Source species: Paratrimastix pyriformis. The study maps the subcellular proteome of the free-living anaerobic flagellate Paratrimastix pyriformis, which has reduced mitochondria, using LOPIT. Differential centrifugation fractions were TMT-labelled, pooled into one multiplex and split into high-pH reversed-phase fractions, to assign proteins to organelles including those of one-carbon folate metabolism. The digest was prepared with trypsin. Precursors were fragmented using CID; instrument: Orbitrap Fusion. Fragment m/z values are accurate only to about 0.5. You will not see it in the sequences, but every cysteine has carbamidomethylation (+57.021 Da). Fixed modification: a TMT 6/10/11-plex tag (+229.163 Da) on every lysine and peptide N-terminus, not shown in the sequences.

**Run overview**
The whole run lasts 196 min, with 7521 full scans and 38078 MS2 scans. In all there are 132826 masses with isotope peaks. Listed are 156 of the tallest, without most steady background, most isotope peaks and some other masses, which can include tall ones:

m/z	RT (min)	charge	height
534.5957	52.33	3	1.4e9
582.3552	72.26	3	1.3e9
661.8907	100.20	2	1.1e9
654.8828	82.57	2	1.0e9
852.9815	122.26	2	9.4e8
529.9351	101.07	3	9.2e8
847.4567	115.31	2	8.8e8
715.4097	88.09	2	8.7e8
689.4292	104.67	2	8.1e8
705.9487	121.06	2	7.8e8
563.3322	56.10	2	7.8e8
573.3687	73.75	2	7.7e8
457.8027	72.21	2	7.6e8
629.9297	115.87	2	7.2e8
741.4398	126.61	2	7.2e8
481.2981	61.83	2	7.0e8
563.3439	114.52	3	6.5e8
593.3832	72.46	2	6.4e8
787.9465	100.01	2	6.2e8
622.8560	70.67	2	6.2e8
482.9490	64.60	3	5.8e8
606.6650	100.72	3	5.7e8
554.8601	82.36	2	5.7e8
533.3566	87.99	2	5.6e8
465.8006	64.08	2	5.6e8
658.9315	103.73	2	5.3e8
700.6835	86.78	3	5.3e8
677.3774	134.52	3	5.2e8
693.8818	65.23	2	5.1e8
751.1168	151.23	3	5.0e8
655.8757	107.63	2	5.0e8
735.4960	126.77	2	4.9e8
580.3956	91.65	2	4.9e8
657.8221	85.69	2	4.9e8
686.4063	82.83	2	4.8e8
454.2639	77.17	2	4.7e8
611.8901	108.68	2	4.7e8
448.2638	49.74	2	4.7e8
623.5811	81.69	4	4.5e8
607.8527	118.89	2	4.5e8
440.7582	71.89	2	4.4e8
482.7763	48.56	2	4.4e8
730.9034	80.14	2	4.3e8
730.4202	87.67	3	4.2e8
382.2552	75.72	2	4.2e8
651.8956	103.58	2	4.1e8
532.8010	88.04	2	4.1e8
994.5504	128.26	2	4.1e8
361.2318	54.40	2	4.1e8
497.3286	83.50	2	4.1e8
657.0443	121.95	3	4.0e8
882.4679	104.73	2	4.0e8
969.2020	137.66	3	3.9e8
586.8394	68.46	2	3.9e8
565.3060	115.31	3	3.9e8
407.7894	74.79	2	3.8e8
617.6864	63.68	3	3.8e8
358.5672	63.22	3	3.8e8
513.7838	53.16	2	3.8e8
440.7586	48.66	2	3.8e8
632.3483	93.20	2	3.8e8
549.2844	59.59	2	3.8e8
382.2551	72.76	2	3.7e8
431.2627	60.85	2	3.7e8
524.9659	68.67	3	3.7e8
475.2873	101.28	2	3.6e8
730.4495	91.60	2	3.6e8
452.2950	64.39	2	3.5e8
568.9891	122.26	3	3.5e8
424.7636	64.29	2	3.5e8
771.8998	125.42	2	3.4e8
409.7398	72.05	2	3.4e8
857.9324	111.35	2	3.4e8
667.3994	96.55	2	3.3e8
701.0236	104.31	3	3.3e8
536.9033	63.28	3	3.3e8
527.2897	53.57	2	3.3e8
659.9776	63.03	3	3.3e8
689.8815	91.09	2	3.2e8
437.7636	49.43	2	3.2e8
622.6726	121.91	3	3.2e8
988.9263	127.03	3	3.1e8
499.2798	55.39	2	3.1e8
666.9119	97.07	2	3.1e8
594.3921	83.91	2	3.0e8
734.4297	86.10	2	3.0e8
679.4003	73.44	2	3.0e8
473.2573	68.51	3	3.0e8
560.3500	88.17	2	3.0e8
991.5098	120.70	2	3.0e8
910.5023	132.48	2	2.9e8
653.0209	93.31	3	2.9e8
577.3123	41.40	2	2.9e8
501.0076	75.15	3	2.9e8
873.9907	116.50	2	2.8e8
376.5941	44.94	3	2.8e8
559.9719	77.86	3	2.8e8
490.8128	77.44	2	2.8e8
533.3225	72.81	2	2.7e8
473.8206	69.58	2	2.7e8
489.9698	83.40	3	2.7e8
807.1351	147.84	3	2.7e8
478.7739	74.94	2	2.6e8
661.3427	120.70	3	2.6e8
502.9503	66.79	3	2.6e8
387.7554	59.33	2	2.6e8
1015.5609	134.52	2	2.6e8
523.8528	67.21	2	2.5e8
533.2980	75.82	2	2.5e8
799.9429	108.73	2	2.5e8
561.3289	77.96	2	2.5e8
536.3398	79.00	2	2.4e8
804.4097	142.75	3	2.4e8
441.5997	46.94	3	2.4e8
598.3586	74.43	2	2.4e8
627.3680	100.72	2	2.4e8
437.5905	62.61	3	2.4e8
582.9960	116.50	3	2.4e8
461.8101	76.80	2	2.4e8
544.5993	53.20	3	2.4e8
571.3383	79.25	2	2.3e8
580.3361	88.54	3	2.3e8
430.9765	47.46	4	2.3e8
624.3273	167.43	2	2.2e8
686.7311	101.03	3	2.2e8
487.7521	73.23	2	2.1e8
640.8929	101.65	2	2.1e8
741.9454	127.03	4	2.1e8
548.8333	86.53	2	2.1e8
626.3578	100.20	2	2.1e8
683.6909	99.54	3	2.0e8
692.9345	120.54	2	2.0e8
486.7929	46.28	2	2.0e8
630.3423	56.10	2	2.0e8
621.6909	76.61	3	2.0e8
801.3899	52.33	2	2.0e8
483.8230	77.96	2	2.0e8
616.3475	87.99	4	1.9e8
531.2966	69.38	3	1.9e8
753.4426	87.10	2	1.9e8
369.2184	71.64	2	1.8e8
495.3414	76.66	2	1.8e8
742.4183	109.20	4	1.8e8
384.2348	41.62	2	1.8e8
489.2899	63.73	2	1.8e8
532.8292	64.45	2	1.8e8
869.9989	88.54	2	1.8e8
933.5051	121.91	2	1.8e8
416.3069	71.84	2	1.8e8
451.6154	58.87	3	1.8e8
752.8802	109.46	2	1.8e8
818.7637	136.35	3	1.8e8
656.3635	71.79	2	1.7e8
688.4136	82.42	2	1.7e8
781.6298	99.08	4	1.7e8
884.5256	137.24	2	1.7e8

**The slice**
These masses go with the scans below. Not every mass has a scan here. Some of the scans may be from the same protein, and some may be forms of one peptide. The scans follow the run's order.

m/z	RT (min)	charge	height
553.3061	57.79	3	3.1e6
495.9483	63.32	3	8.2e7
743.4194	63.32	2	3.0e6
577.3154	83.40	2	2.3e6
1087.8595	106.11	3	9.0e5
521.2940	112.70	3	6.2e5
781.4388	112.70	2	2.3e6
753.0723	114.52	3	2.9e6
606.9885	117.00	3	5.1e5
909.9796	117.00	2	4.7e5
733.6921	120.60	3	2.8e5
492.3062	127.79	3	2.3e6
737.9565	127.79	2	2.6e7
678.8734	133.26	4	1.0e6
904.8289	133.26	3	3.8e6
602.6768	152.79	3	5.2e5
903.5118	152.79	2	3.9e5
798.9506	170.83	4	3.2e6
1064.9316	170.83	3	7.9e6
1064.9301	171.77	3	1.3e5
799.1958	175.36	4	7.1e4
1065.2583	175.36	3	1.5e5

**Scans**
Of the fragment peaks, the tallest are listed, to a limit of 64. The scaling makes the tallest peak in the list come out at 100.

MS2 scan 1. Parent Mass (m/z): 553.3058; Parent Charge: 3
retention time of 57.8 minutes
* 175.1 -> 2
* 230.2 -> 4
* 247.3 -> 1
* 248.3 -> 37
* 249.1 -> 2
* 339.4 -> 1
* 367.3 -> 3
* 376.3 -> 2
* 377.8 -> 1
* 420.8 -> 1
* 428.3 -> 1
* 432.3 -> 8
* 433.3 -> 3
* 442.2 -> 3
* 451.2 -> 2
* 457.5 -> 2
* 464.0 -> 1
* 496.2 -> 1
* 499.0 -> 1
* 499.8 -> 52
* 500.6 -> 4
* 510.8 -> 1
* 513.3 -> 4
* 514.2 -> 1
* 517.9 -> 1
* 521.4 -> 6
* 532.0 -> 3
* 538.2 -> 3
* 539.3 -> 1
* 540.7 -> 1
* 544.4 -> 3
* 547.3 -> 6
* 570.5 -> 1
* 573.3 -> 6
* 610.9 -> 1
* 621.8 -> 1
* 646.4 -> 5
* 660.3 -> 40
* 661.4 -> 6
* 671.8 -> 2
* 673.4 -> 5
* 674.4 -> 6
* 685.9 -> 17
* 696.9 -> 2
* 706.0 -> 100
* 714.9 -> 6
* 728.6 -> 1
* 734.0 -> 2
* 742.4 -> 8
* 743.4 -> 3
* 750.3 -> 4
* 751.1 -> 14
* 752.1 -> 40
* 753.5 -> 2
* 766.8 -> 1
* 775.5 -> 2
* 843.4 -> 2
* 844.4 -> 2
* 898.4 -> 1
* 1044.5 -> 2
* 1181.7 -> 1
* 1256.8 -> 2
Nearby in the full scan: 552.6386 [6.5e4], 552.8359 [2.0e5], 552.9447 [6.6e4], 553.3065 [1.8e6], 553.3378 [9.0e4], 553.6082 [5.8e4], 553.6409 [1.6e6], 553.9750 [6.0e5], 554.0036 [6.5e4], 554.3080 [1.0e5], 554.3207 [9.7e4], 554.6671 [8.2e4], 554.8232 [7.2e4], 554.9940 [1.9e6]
Leading candidate: none found

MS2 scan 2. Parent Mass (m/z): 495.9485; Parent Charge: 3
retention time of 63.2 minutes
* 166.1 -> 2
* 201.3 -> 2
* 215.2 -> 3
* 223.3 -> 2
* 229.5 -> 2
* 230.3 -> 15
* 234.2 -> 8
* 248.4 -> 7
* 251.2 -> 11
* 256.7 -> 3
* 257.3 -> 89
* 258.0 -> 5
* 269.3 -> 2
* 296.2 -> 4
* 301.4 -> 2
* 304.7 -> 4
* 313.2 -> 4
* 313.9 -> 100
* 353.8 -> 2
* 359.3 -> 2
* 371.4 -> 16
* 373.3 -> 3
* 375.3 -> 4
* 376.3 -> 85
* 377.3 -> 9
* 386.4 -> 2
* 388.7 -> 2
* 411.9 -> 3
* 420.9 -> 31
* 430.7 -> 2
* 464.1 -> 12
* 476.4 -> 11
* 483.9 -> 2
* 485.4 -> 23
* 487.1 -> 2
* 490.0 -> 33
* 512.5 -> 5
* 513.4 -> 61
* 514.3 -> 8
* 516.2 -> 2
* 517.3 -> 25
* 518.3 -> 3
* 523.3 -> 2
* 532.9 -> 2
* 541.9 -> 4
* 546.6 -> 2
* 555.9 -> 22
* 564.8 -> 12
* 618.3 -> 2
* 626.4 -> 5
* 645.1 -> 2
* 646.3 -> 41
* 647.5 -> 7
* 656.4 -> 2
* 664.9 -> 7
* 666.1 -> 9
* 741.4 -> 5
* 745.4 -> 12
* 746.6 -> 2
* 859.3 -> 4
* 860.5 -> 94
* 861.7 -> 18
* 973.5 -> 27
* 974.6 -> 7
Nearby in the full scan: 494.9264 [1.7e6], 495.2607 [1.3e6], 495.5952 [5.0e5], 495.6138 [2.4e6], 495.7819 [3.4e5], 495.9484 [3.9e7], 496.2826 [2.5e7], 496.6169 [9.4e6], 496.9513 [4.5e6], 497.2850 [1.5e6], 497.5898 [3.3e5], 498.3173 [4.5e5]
Leading candidate: ATDEVDIHK [99%]
Peak assignments: y3(2+) (313.9); b6 (860.5); y2(2+) (257.3); y1 (376.3); y2 (513.4); b4 (646.3); precursor-18(3+) (490.0); y5(2+) (420.9); b7 (973.5); b3 (517.3); y6(2+) (485.4); b8(2+) (555.9); y4(2+) (371.4); b5 (745.4); y6-18(2+) (476.4); y1 iso1 (377.3); y2 iso1 (514.3); b7 iso1 (974.6); b4 iso1 (647.5); y4 (741.4); y3 (626.4); b5(2+) (373.3); y5-18(2+) (411.9); b3 iso1 (518.3); b5 iso1 (746.6)

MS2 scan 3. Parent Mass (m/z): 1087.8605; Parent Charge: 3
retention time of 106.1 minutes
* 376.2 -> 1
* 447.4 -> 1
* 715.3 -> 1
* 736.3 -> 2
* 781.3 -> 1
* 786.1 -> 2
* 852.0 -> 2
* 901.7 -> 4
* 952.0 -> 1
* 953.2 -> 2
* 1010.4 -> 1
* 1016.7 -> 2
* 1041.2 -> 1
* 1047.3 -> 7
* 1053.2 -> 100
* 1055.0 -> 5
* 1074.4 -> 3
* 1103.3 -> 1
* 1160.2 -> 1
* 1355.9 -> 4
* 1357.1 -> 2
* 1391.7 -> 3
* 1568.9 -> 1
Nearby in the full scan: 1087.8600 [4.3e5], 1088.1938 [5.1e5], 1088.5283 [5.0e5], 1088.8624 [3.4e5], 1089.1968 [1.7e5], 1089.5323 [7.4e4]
Leading candidate: unknown

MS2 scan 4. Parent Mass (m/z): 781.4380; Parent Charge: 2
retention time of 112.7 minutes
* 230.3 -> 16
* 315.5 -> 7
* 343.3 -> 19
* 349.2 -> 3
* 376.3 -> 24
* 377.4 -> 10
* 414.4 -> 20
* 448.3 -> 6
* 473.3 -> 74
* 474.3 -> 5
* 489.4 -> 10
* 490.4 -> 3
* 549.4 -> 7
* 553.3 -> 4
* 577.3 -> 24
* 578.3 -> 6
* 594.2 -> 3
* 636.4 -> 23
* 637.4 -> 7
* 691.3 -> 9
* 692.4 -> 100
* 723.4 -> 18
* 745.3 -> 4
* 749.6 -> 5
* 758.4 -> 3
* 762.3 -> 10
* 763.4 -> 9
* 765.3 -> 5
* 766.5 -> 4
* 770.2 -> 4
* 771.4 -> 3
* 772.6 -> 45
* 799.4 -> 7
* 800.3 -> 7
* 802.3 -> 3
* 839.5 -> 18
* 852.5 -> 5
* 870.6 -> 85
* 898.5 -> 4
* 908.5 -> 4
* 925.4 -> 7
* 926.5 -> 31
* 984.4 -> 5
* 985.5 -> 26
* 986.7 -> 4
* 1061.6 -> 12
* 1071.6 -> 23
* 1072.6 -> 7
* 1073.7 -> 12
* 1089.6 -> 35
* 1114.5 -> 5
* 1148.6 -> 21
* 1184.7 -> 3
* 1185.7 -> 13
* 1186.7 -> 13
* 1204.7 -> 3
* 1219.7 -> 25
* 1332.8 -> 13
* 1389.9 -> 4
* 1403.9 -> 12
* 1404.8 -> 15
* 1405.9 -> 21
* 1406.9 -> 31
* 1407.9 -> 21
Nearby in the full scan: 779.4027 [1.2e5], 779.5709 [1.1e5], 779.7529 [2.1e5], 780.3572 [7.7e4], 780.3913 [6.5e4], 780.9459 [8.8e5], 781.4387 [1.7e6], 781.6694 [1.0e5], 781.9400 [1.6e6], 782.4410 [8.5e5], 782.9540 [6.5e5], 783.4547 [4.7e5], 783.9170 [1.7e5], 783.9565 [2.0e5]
Leading candidate: LAYDFSYPK [99%]
Peak assignments: b4 (692.4); y5 (870.6); y2 (473.3); precursor-18(2+) (772.6); b7 (1089.6); b6 (926.5); y6 (985.5); y8 (1219.7); y1 (376.3); b3 (577.3); y3 (636.4); b7-18 (1071.6); y7 (1148.6); b2 (414.4); b1 (343.3); b5 (839.5); y4 (723.4); b8 (1186.7); a7 (1061.6); a3 (549.4); b7-18 iso1 (1072.6); y3 iso1 (637.4); b3 iso1 (578.3); y5-18 (852.5); y2 iso1 (474.3); b6-18 (908.5); y6 iso1 (986.7); a6 (898.5)

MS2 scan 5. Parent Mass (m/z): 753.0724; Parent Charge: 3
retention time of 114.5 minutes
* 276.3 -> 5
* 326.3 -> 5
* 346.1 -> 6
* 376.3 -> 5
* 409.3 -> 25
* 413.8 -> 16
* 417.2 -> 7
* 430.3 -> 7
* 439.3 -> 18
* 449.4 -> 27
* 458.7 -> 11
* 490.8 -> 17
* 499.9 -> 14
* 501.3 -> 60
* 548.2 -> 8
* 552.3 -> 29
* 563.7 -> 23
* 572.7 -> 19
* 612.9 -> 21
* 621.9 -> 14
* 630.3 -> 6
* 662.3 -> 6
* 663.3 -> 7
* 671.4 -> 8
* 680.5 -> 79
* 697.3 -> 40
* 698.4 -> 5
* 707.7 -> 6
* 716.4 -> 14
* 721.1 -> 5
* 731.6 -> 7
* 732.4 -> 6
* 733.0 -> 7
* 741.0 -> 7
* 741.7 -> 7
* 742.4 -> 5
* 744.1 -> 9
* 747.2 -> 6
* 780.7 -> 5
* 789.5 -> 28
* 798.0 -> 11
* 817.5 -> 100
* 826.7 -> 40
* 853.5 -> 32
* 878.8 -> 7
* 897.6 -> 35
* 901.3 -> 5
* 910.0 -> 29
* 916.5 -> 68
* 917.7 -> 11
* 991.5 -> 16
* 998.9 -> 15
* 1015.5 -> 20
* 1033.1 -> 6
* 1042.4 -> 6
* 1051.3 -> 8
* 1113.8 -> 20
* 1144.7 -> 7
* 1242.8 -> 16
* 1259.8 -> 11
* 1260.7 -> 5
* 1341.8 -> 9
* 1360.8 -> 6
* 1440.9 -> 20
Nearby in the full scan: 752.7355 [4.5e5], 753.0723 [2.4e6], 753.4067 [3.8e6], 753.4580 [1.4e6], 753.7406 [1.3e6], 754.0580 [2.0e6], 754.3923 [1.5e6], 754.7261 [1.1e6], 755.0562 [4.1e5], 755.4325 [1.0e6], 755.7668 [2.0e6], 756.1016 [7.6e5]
Leading candidate: SLAPVEATDEVVHQIYTR [99%]
Peak assignments: y6 (817.5); y5 (680.5); y7 (916.5); b3 (501.3); b5 (697.3); b6 (826.7); b7 (897.6); b14(2+) (853.5); b15(2+) (910.0); y4 (552.3); b13(2+) (789.5); b7(2+) (449.4); y6(2+) (409.3); b10-18(2+) (612.9); b12 (1440.9); b9 (1113.8); y8 (1015.5); y9(2+) (572.7); y3 (439.3); b10 (1242.8); b6(2+) (413.8); b16(2+) (991.5); b8 (998.9); y12(2+) (716.4); y7(2+) (458.7); y10 (1259.8); b11 (1341.8); b11(2+) (671.4); b2 (430.3); y9 (1144.7); y11 (1360.8); b17(2+) (1042.4); y10(2+) (630.3); precursor-18(3+) (747.2); b12(2+) (721.1); y2 (276.3); b5 iso1 (698.4); y10 iso1 (1260.7)

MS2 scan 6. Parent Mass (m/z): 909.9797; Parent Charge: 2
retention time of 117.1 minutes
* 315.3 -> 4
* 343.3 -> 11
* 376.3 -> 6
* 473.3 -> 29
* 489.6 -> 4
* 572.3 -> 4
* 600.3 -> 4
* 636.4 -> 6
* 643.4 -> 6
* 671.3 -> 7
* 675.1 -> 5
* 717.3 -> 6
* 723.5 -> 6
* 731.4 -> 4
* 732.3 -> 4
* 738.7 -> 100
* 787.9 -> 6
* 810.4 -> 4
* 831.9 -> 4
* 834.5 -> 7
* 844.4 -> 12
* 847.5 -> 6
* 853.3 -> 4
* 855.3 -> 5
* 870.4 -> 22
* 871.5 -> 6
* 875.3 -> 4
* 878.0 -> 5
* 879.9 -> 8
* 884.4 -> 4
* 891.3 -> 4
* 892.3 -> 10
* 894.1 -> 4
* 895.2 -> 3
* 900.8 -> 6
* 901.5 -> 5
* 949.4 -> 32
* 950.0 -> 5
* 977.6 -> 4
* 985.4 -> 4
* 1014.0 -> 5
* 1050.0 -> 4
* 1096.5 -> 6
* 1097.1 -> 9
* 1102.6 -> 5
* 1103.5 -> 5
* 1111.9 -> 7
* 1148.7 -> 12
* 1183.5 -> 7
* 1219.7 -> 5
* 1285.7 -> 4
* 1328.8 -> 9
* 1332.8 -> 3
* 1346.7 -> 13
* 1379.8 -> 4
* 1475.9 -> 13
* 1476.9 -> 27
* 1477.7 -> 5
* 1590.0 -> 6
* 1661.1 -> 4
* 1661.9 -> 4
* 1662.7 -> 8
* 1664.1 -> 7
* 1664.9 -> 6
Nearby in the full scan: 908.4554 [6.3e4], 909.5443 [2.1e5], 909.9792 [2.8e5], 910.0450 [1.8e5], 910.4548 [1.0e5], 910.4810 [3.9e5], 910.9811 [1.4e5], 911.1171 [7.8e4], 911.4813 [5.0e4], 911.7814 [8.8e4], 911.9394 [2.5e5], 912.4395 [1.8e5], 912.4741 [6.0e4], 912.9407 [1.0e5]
Relative to scan 4, the neutral mass is about 257.08 Da heavier. Shared peaks include scan 4's y1, y2, y3, y4, y5, y7 and y8. Shifted by that mass: scan 4's b1 to 600.3 (b3 here), b2 to 671.3 (b4 here), b3 to 834.5 (b5 here), b4 to 949.4 (b6 here), b5 to 1096.5 (b7 here).
Leading candidate: PCLAYDFSYPK [99%]
Peak assignments: b6 (949.4); y2 (473.3); y5 (870.4); y10-17 (1475.9); b9 (1346.7); y7 (1148.7); b9-18 (1328.8); b5 (834.5); b4 (671.3); b8 (1183.5); y1 (376.3); y5 iso1 (871.5); y4 (723.5); y3 (636.4); b7 (1096.5); a4 (643.4); y8 (1219.7); a3 (572.3); b3 (600.3); y9 (1332.8)

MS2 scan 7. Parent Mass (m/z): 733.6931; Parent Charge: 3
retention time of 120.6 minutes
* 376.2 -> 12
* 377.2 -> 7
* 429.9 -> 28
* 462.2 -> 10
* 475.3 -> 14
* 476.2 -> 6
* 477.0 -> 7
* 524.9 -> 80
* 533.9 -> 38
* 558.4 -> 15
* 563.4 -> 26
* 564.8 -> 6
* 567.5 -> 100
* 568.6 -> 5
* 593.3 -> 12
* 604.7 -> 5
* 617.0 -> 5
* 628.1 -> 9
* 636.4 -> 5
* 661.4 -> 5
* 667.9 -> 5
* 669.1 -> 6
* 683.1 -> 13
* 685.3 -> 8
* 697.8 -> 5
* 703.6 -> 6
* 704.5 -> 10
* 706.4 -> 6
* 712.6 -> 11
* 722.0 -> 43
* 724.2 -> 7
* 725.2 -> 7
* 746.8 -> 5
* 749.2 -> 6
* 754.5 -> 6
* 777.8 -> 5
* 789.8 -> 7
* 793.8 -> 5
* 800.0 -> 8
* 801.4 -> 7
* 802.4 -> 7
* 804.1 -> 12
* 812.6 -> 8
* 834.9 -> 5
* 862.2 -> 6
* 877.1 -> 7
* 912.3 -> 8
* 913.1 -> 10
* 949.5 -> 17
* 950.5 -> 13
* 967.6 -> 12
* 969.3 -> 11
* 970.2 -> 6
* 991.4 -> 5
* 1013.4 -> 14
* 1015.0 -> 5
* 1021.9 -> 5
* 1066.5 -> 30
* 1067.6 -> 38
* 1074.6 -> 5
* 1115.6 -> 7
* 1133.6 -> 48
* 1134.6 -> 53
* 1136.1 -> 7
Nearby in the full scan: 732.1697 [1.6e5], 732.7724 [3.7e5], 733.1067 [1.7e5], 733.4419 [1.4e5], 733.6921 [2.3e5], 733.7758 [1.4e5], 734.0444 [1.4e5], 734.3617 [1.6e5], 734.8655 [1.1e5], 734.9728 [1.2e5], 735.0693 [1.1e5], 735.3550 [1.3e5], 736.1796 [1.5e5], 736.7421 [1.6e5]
Leading candidate: FTLDCTVPATDGVMEASR [90%]
Peak assignments: y11(2+) (567.5); y11 (1133.6); b7(2+) (533.9); b7 (1066.5); a3 (563.4); b6-18 (949.5); y11-18(2+) (558.4); b17(2+) (1013.4); b6-18 iso1 (950.5); b6 (967.6); b13(2+) (804.1); y5 (593.3); b16(2+) (969.3); y4 (462.2); y17(2+) (912.3); b4 (706.4); b12(2+) (754.5); y12(2+) (617.0)

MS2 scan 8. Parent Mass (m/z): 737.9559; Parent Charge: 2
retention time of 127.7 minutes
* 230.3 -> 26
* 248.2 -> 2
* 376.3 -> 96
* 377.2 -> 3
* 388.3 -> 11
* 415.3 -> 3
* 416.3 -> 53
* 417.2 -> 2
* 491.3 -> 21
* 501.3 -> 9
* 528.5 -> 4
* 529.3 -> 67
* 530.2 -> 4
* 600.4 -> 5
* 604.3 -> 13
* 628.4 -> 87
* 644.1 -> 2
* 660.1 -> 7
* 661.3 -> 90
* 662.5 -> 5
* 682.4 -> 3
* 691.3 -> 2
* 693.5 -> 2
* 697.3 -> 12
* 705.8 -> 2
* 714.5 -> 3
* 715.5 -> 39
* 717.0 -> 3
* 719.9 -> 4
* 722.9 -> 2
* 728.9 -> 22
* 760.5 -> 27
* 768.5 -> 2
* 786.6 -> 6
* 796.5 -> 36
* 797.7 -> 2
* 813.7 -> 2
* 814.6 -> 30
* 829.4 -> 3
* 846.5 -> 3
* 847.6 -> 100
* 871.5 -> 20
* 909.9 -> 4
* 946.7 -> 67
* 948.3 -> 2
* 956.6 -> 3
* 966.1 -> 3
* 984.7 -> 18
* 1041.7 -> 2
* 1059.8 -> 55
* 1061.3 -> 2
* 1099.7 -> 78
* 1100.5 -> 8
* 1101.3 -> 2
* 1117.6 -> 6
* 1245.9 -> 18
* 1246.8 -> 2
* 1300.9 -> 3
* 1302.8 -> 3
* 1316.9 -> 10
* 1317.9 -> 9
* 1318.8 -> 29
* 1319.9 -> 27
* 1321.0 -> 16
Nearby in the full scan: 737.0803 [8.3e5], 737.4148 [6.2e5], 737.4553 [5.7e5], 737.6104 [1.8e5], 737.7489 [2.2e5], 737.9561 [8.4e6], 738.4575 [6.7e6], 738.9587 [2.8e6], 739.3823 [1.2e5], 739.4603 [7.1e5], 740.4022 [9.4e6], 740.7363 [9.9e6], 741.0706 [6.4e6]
Leading candidate: WLVSVGIDK [99%]
Peak assignments: y6 (847.6); y1 (376.3); y4 (661.3); b3 (628.4); b8 (1099.7); y7 (946.7); b2 (529.3); y8 (1059.8); b1 (416.3); b4 (715.5); b5-18 (796.5); b5 (814.6); y5 (760.5); precursor-18(2+) (728.9); y2 (491.3); b6 (871.5); b7 (984.7); y3 (604.3); b4-18 (697.3); a1 (388.3); a2 (501.3); b8 iso1 (1100.5); a5 (786.6); a3 (600.4); y4 iso1 (662.5); b2 iso1 (530.2); a7 (956.6); y1 iso1 (377.2); y6-18(2+) (415.3); y6-18 (829.4); b1 iso1 (417.2); b5-18 iso1 (797.7); y8-18 (1041.7)

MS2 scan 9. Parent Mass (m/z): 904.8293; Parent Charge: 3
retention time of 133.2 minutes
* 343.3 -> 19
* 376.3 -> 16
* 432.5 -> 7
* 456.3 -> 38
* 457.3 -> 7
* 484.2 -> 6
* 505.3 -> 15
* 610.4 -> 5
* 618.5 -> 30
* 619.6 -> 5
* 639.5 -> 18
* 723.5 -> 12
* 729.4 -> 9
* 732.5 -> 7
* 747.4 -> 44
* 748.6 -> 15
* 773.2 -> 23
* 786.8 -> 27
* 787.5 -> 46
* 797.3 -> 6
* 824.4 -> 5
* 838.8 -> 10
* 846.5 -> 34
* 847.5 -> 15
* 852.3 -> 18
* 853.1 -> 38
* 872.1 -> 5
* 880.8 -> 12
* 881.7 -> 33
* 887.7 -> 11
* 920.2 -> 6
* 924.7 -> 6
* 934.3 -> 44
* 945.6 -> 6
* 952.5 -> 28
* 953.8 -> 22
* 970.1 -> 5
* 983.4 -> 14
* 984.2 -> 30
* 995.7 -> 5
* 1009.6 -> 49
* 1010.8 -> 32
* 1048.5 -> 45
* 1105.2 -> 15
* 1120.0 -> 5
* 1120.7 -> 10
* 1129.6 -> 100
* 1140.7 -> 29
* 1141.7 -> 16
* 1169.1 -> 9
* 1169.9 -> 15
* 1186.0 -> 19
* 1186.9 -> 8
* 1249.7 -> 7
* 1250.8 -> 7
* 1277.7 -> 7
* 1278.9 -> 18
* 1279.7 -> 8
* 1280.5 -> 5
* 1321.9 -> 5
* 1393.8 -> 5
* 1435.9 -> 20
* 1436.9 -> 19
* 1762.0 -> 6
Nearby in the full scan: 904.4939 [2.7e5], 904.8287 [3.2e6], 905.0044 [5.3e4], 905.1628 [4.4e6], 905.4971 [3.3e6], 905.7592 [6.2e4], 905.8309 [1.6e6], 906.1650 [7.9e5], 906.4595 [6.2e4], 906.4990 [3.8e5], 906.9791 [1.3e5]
Leading candidate: IIPGLTGAPAEADHMYVELEK [99%]
Peak assignments: y19(2+) (1129.6); y6 (1009.6); b18(2+) (1048.5); y4 (747.4); b16(2+) (934.3); b2 (456.3); y5 (846.5); b7 (881.7); y6 iso1 (1010.8); y3 (618.5); y7 (1140.7); b8 (952.5); b14(2+) (786.8); b13 (1435.9); b13 iso1 (1436.9); b1 (343.3); y20(2+) (1186.0); b15(2+) (852.3); y8(2+) (639.5); y7 iso1 (1141.7); y1 (376.3); y2 (505.3); y5 iso1 (847.5); y4 iso1 (748.6); b17(2+) (983.4); y13(2+) (880.8); b5 (723.5); b10 (1120.7); y4-18 (729.4); b20(2+) (1169.1); y10(2+) (732.5); b2 iso1 (457.3); y8 (1277.7); b11 (1249.7); y11(2+) (797.3); a8 (924.7); b4 (610.4); y19-18(2+) (1120.0); y3 iso1 (619.6); b6 (824.4); y13-18(2+) (872.1); y16(2+) (995.7)

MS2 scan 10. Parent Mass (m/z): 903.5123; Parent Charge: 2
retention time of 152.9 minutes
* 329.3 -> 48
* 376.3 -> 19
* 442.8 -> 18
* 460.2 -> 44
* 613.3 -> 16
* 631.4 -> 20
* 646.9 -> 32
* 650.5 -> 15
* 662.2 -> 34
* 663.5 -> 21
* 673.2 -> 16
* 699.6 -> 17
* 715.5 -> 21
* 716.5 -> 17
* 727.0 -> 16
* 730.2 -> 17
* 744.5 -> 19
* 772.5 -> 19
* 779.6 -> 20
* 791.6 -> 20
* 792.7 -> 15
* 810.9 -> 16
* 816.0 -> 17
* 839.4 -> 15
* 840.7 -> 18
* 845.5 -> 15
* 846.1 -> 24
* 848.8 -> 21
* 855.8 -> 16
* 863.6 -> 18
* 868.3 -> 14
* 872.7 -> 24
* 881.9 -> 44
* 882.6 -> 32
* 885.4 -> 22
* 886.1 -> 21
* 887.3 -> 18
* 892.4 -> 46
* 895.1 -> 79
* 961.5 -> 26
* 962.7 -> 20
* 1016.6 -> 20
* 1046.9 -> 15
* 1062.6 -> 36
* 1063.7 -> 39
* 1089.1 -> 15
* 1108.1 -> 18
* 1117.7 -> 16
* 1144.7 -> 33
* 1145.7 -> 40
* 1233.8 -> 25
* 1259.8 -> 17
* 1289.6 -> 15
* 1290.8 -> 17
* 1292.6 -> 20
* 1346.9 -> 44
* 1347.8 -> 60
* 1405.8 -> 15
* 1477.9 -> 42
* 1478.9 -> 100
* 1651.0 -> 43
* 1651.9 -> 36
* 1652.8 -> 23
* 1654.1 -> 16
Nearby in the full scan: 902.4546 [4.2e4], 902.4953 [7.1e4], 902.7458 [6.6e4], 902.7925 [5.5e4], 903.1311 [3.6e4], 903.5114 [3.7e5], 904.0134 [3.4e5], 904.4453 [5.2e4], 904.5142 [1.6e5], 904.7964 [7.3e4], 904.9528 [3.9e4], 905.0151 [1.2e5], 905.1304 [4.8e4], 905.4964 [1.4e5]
Leading candidate: VMGGGLTGLEFLVGAR [99%]
Peak assignments: b1 (329.3); b2 (460.2); y14 (1346.9); y15 (1477.9); y10 (1062.6); y6 (662.2); b10 (1144.7); y9 (961.5); y9 iso1 (962.7); b5 (631.4); y7 (791.6); b6 (744.5); b5-18 (613.3); b7 (845.5); y13 (1289.6)

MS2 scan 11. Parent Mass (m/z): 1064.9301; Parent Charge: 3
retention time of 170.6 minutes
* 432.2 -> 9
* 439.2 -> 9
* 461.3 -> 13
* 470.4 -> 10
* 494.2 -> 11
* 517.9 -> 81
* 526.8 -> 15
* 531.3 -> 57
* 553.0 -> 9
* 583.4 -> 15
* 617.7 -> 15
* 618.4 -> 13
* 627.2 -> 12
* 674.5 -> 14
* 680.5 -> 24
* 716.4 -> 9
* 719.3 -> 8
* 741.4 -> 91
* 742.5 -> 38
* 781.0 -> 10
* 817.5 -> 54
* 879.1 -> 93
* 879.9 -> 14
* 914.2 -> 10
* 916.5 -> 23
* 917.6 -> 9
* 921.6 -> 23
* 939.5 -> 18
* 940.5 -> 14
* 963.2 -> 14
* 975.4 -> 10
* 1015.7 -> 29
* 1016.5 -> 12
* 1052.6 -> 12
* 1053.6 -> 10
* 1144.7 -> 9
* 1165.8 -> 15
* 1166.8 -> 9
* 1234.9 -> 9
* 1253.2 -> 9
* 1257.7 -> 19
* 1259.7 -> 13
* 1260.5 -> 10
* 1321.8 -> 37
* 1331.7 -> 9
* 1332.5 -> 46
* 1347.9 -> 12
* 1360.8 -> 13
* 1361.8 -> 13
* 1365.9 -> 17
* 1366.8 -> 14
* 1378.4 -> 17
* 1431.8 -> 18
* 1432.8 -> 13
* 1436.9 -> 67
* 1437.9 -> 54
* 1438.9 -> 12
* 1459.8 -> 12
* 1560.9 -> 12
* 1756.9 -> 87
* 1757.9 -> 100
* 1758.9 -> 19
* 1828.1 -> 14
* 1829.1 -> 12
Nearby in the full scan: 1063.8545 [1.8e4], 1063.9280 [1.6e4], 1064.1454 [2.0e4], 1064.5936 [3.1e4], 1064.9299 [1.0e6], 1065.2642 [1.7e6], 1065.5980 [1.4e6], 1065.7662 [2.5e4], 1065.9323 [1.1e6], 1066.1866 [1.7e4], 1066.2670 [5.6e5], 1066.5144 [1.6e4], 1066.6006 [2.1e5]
Relative to scan 5, the neutral mass is about 935.57 Da heavier. The peaks in common include scan 5's y5, y6, y7, y8, y9, y10, y11 and y12(2+). Shifted by that mass, divided by the ion's charge: scan 5's b2 to 1365.9 (b11 here), b3 to 1436.9 (b12 here), b13(2+) to 1257.7 (b22(2+) here).
Leading candidate: TTVPLPTLLSLAPVEATDEVVHQIYTR [99%]
Peak assignments: y15 iso1 (1757.9); y15(2+) (879.1); b5 (741.4); y15 (1756.9); b12 (1436.9); b3 (531.3); b12 iso1 (1437.9); y6 (817.5); b5 iso1 (742.5); y8 (1015.7); y5 (680.5); y7 (916.5); b7-18 or y25(3+) (921.6); b22(2+) (1257.7); b7 (939.5); y12 (1431.8); b11 (1365.9); b9(2+) (583.4); b9 (1165.8); y16 (1828.1); b7 iso1 (940.5); b11 iso1 (1366.8); y11 iso1 (1361.8); y12 iso1 (1432.8); y10 (1259.7); y11 (1360.8); y13 (1560.9); b8 (1052.6); y8 iso1 (1016.5); y16 iso1 (1829.1); b11-18 (1347.9); b8 iso1 (1053.6); y10 iso1 (1260.5); y13(2+) (781.0); y3 (439.2); y12(2+) (716.4); y7 iso1 (917.6); y24(2+) (1331.7); b10-18 (1234.9); b2 (432.2); b9 iso1 (1166.8); y9 (1144.7)

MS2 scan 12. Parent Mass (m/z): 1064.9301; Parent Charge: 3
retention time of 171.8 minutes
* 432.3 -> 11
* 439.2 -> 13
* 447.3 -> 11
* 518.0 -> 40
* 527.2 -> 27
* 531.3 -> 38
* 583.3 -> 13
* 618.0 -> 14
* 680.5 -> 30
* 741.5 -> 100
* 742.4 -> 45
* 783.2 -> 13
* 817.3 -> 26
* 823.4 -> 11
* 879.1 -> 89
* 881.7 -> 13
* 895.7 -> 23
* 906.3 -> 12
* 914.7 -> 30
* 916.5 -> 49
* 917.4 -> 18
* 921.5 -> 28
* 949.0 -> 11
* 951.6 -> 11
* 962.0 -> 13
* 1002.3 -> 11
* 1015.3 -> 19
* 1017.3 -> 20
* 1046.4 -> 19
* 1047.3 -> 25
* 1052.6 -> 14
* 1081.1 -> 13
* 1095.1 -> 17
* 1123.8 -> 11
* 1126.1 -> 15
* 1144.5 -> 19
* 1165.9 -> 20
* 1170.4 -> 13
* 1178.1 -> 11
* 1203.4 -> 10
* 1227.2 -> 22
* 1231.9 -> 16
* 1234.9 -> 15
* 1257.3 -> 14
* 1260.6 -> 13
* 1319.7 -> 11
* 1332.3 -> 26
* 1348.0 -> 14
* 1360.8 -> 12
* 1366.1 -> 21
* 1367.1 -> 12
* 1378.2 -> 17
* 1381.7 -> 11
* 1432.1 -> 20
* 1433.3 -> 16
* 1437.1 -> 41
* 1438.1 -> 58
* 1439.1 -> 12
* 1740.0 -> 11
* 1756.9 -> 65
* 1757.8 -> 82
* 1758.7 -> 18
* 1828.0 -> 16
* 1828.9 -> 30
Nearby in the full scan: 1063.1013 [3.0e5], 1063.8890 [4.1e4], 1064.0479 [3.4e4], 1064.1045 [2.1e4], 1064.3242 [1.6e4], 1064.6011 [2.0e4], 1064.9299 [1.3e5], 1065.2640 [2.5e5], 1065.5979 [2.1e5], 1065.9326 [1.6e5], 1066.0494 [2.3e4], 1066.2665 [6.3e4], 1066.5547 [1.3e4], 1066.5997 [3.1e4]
Same precursor as scan 11. The peaks in common include that scan's y3, y5, y7, y9, y11, y15, y15(2+) and y16.
Leading candidate: TTVPLPTLLSLAPVEATDEVVHQIYTR [99%]
Peak assignments: b5 (741.5); y15(2+) (879.1); y15 iso1 (1757.8); y15 (1756.9); y7 (916.5); b5 iso1 (742.4); b12 (1437.1); b3 (531.3); y5 (680.5); y16(2+) (914.7); b7-18 or y25(3+) (921.5); b14(2+) or y6 (817.3); b9 (1165.9); y26(2+) (1432.1); y9 (1144.5); y7 iso1 (917.4); b24(2+) (1378.2); y16 (1828.0); b10-18 (1234.9); b22(2+) (1257.3); b11-18 (1348.0); b8 (1052.6); b15(2+) (881.7); y3 (439.2); y11 (1360.8); b2 (432.3); y21(2+) (1178.1); y25(2+) (1381.7)

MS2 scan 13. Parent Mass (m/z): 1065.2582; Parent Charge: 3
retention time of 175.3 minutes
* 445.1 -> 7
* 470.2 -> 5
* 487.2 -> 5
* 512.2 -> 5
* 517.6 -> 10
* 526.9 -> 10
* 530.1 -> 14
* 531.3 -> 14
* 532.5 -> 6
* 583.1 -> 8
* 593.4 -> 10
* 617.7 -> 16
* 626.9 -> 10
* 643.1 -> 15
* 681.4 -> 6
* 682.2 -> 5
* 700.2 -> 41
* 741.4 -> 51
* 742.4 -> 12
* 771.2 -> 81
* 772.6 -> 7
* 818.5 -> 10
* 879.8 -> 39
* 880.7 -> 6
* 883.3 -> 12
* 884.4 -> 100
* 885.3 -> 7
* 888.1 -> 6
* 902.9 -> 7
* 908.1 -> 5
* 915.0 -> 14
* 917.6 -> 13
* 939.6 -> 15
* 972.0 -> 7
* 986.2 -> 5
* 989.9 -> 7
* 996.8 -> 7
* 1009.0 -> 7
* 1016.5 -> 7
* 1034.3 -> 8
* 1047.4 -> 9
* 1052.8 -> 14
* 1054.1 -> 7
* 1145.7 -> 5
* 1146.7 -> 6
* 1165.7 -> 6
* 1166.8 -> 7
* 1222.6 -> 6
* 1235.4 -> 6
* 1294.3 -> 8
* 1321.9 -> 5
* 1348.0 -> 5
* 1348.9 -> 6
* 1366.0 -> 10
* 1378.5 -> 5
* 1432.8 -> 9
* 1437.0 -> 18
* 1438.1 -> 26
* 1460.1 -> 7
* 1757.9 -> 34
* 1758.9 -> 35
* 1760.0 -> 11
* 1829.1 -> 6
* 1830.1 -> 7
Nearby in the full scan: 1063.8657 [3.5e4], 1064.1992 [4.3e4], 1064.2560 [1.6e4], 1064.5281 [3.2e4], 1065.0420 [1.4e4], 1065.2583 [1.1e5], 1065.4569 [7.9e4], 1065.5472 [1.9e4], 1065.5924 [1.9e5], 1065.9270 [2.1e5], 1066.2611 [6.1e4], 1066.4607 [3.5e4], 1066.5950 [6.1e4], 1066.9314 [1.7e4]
Relative to scan 11, this peptide measures about 0.98 Da heavier. Recurring here: scan 11's b3, b5, b7, b8, b9, b11 and b12.
Leading candidate: TTVPLPTLLSLAPVEATDEVVHQ[+0.9840]IYTR [95%]
Peak assignments: b5 (741.4); y15(2+) (879.8); y15 iso1 (1758.9); y15 (1757.9); b12 (1437.0); b7 (939.6); y16(2+) (915.0); b3 (531.3); b8 (1052.8); y7 (917.6); b5 iso1 (742.4); b11 (1366.0); y6 (818.5); b10(2+) (626.9); b8(2+) (526.9); y12 (1432.8); y16 iso1 (1830.1); y8 (1016.5); b25(2+) (1460.1); y13-18(2+) (772.6); b9 (1165.7); y16 (1829.1); y5 (681.4); b24(2+) (1378.5); y9 (1145.7); b23(2+) (1321.9); b16-18(2+) (908.1)

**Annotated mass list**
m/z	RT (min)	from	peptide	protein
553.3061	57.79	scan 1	unlabelled	-
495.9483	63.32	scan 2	ATDEVDIHK	Long-chain primary alcohol dehydrogenase AdhA (A0ABQ8UM26)
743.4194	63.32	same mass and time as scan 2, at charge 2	ATDEVDIHK	Long-chain primary alcohol dehydrogenase AdhA (A0ABQ8UM26)
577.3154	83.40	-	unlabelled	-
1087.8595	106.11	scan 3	unlabelled	-
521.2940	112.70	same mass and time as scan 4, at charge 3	LAYDFSYPK	Long-chain primary alcohol dehydrogenase AdhA (A0ABQ8UM26)
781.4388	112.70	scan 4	LAYDFSYPK	Long-chain primary alcohol dehydrogenase AdhA (A0ABQ8UM26)
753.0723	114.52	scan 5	SLAPVEATDEVVHQIYTR	Long-chain primary alcohol dehydrogenase AdhA (A0ABQ8UM26)
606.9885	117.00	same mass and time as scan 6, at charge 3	PCLAYDFSYPK	Long-chain primary alcohol dehydrogenase AdhA (A0ABQ8UM26)
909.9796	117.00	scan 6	PCLAYDFSYPK	Long-chain primary alcohol dehydrogenase AdhA (A0ABQ8UM26)
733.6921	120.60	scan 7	FTLDCTVPATDGVMEASR	Large ribosomal subunit protein eL22 (A0ABQ8UVK2)
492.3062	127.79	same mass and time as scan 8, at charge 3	WLVSVGIDK	Long-chain primary alcohol dehydrogenase AdhA (A0ABQ8UM26)
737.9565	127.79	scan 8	WLVSVGIDK	Long-chain primary alcohol dehydrogenase AdhA (A0ABQ8UM26)
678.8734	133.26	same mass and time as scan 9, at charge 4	IIPGLTGAPAEADHMYVELEK	Long-chain primary alcohol dehydrogenase AdhA (A0ABQ8UM26)
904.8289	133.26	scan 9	IIPGLTGAPAEADHMYVELEK	Long-chain primary alcohol dehydrogenase AdhA (A0ABQ8UM26)
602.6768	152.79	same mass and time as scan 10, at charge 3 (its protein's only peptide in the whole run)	VMGGGLTGLEFLVGAR	Actin (A0ABQ8UHA1) (rests on one peptide)
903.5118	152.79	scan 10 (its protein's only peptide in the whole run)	VMGGGLTGLEFLVGAR	Actin (A0ABQ8UHA1) (rests on one peptide)
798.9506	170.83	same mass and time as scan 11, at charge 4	TTVPLPTLLSLAPVEATDEVVHQIYTR	Long-chain primary alcohol dehydrogenase AdhA (A0ABQ8UM26)
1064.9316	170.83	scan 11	TTVPLPTLLSLAPVEATDEVVHQIYTR	Long-chain primary alcohol dehydrogenase AdhA (A0ABQ8UM26)
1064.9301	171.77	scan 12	TTVPLPTLLSLAPVEATDEVVHQIYTR	Long-chain primary alcohol dehydrogenase AdhA (A0ABQ8UM26)
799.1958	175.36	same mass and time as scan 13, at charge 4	TTVPLPTLLSLAPVEATDEVVHQ[+0.9840]IYTR	Long-chain primary alcohol dehydrogenase AdhA (A0ABQ8UM26)
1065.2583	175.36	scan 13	TTVPLPTLLSLAPVEATDEVVHQ[+0.9840]IYTR	Long-chain primary alcohol dehydrogenase AdhA (A0ABQ8UM26)

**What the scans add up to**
- Scans 2, 4, 5, 6, 8, 9, 11, 12 and 13: 7 peptides of Long-chain primary alcohol dehydrogenase AdhA (PAPYR_3614, A0ABQ8UM26). These scans cover residues 16-24, 188-198, 335-364 and 385-411 of its 420 residues.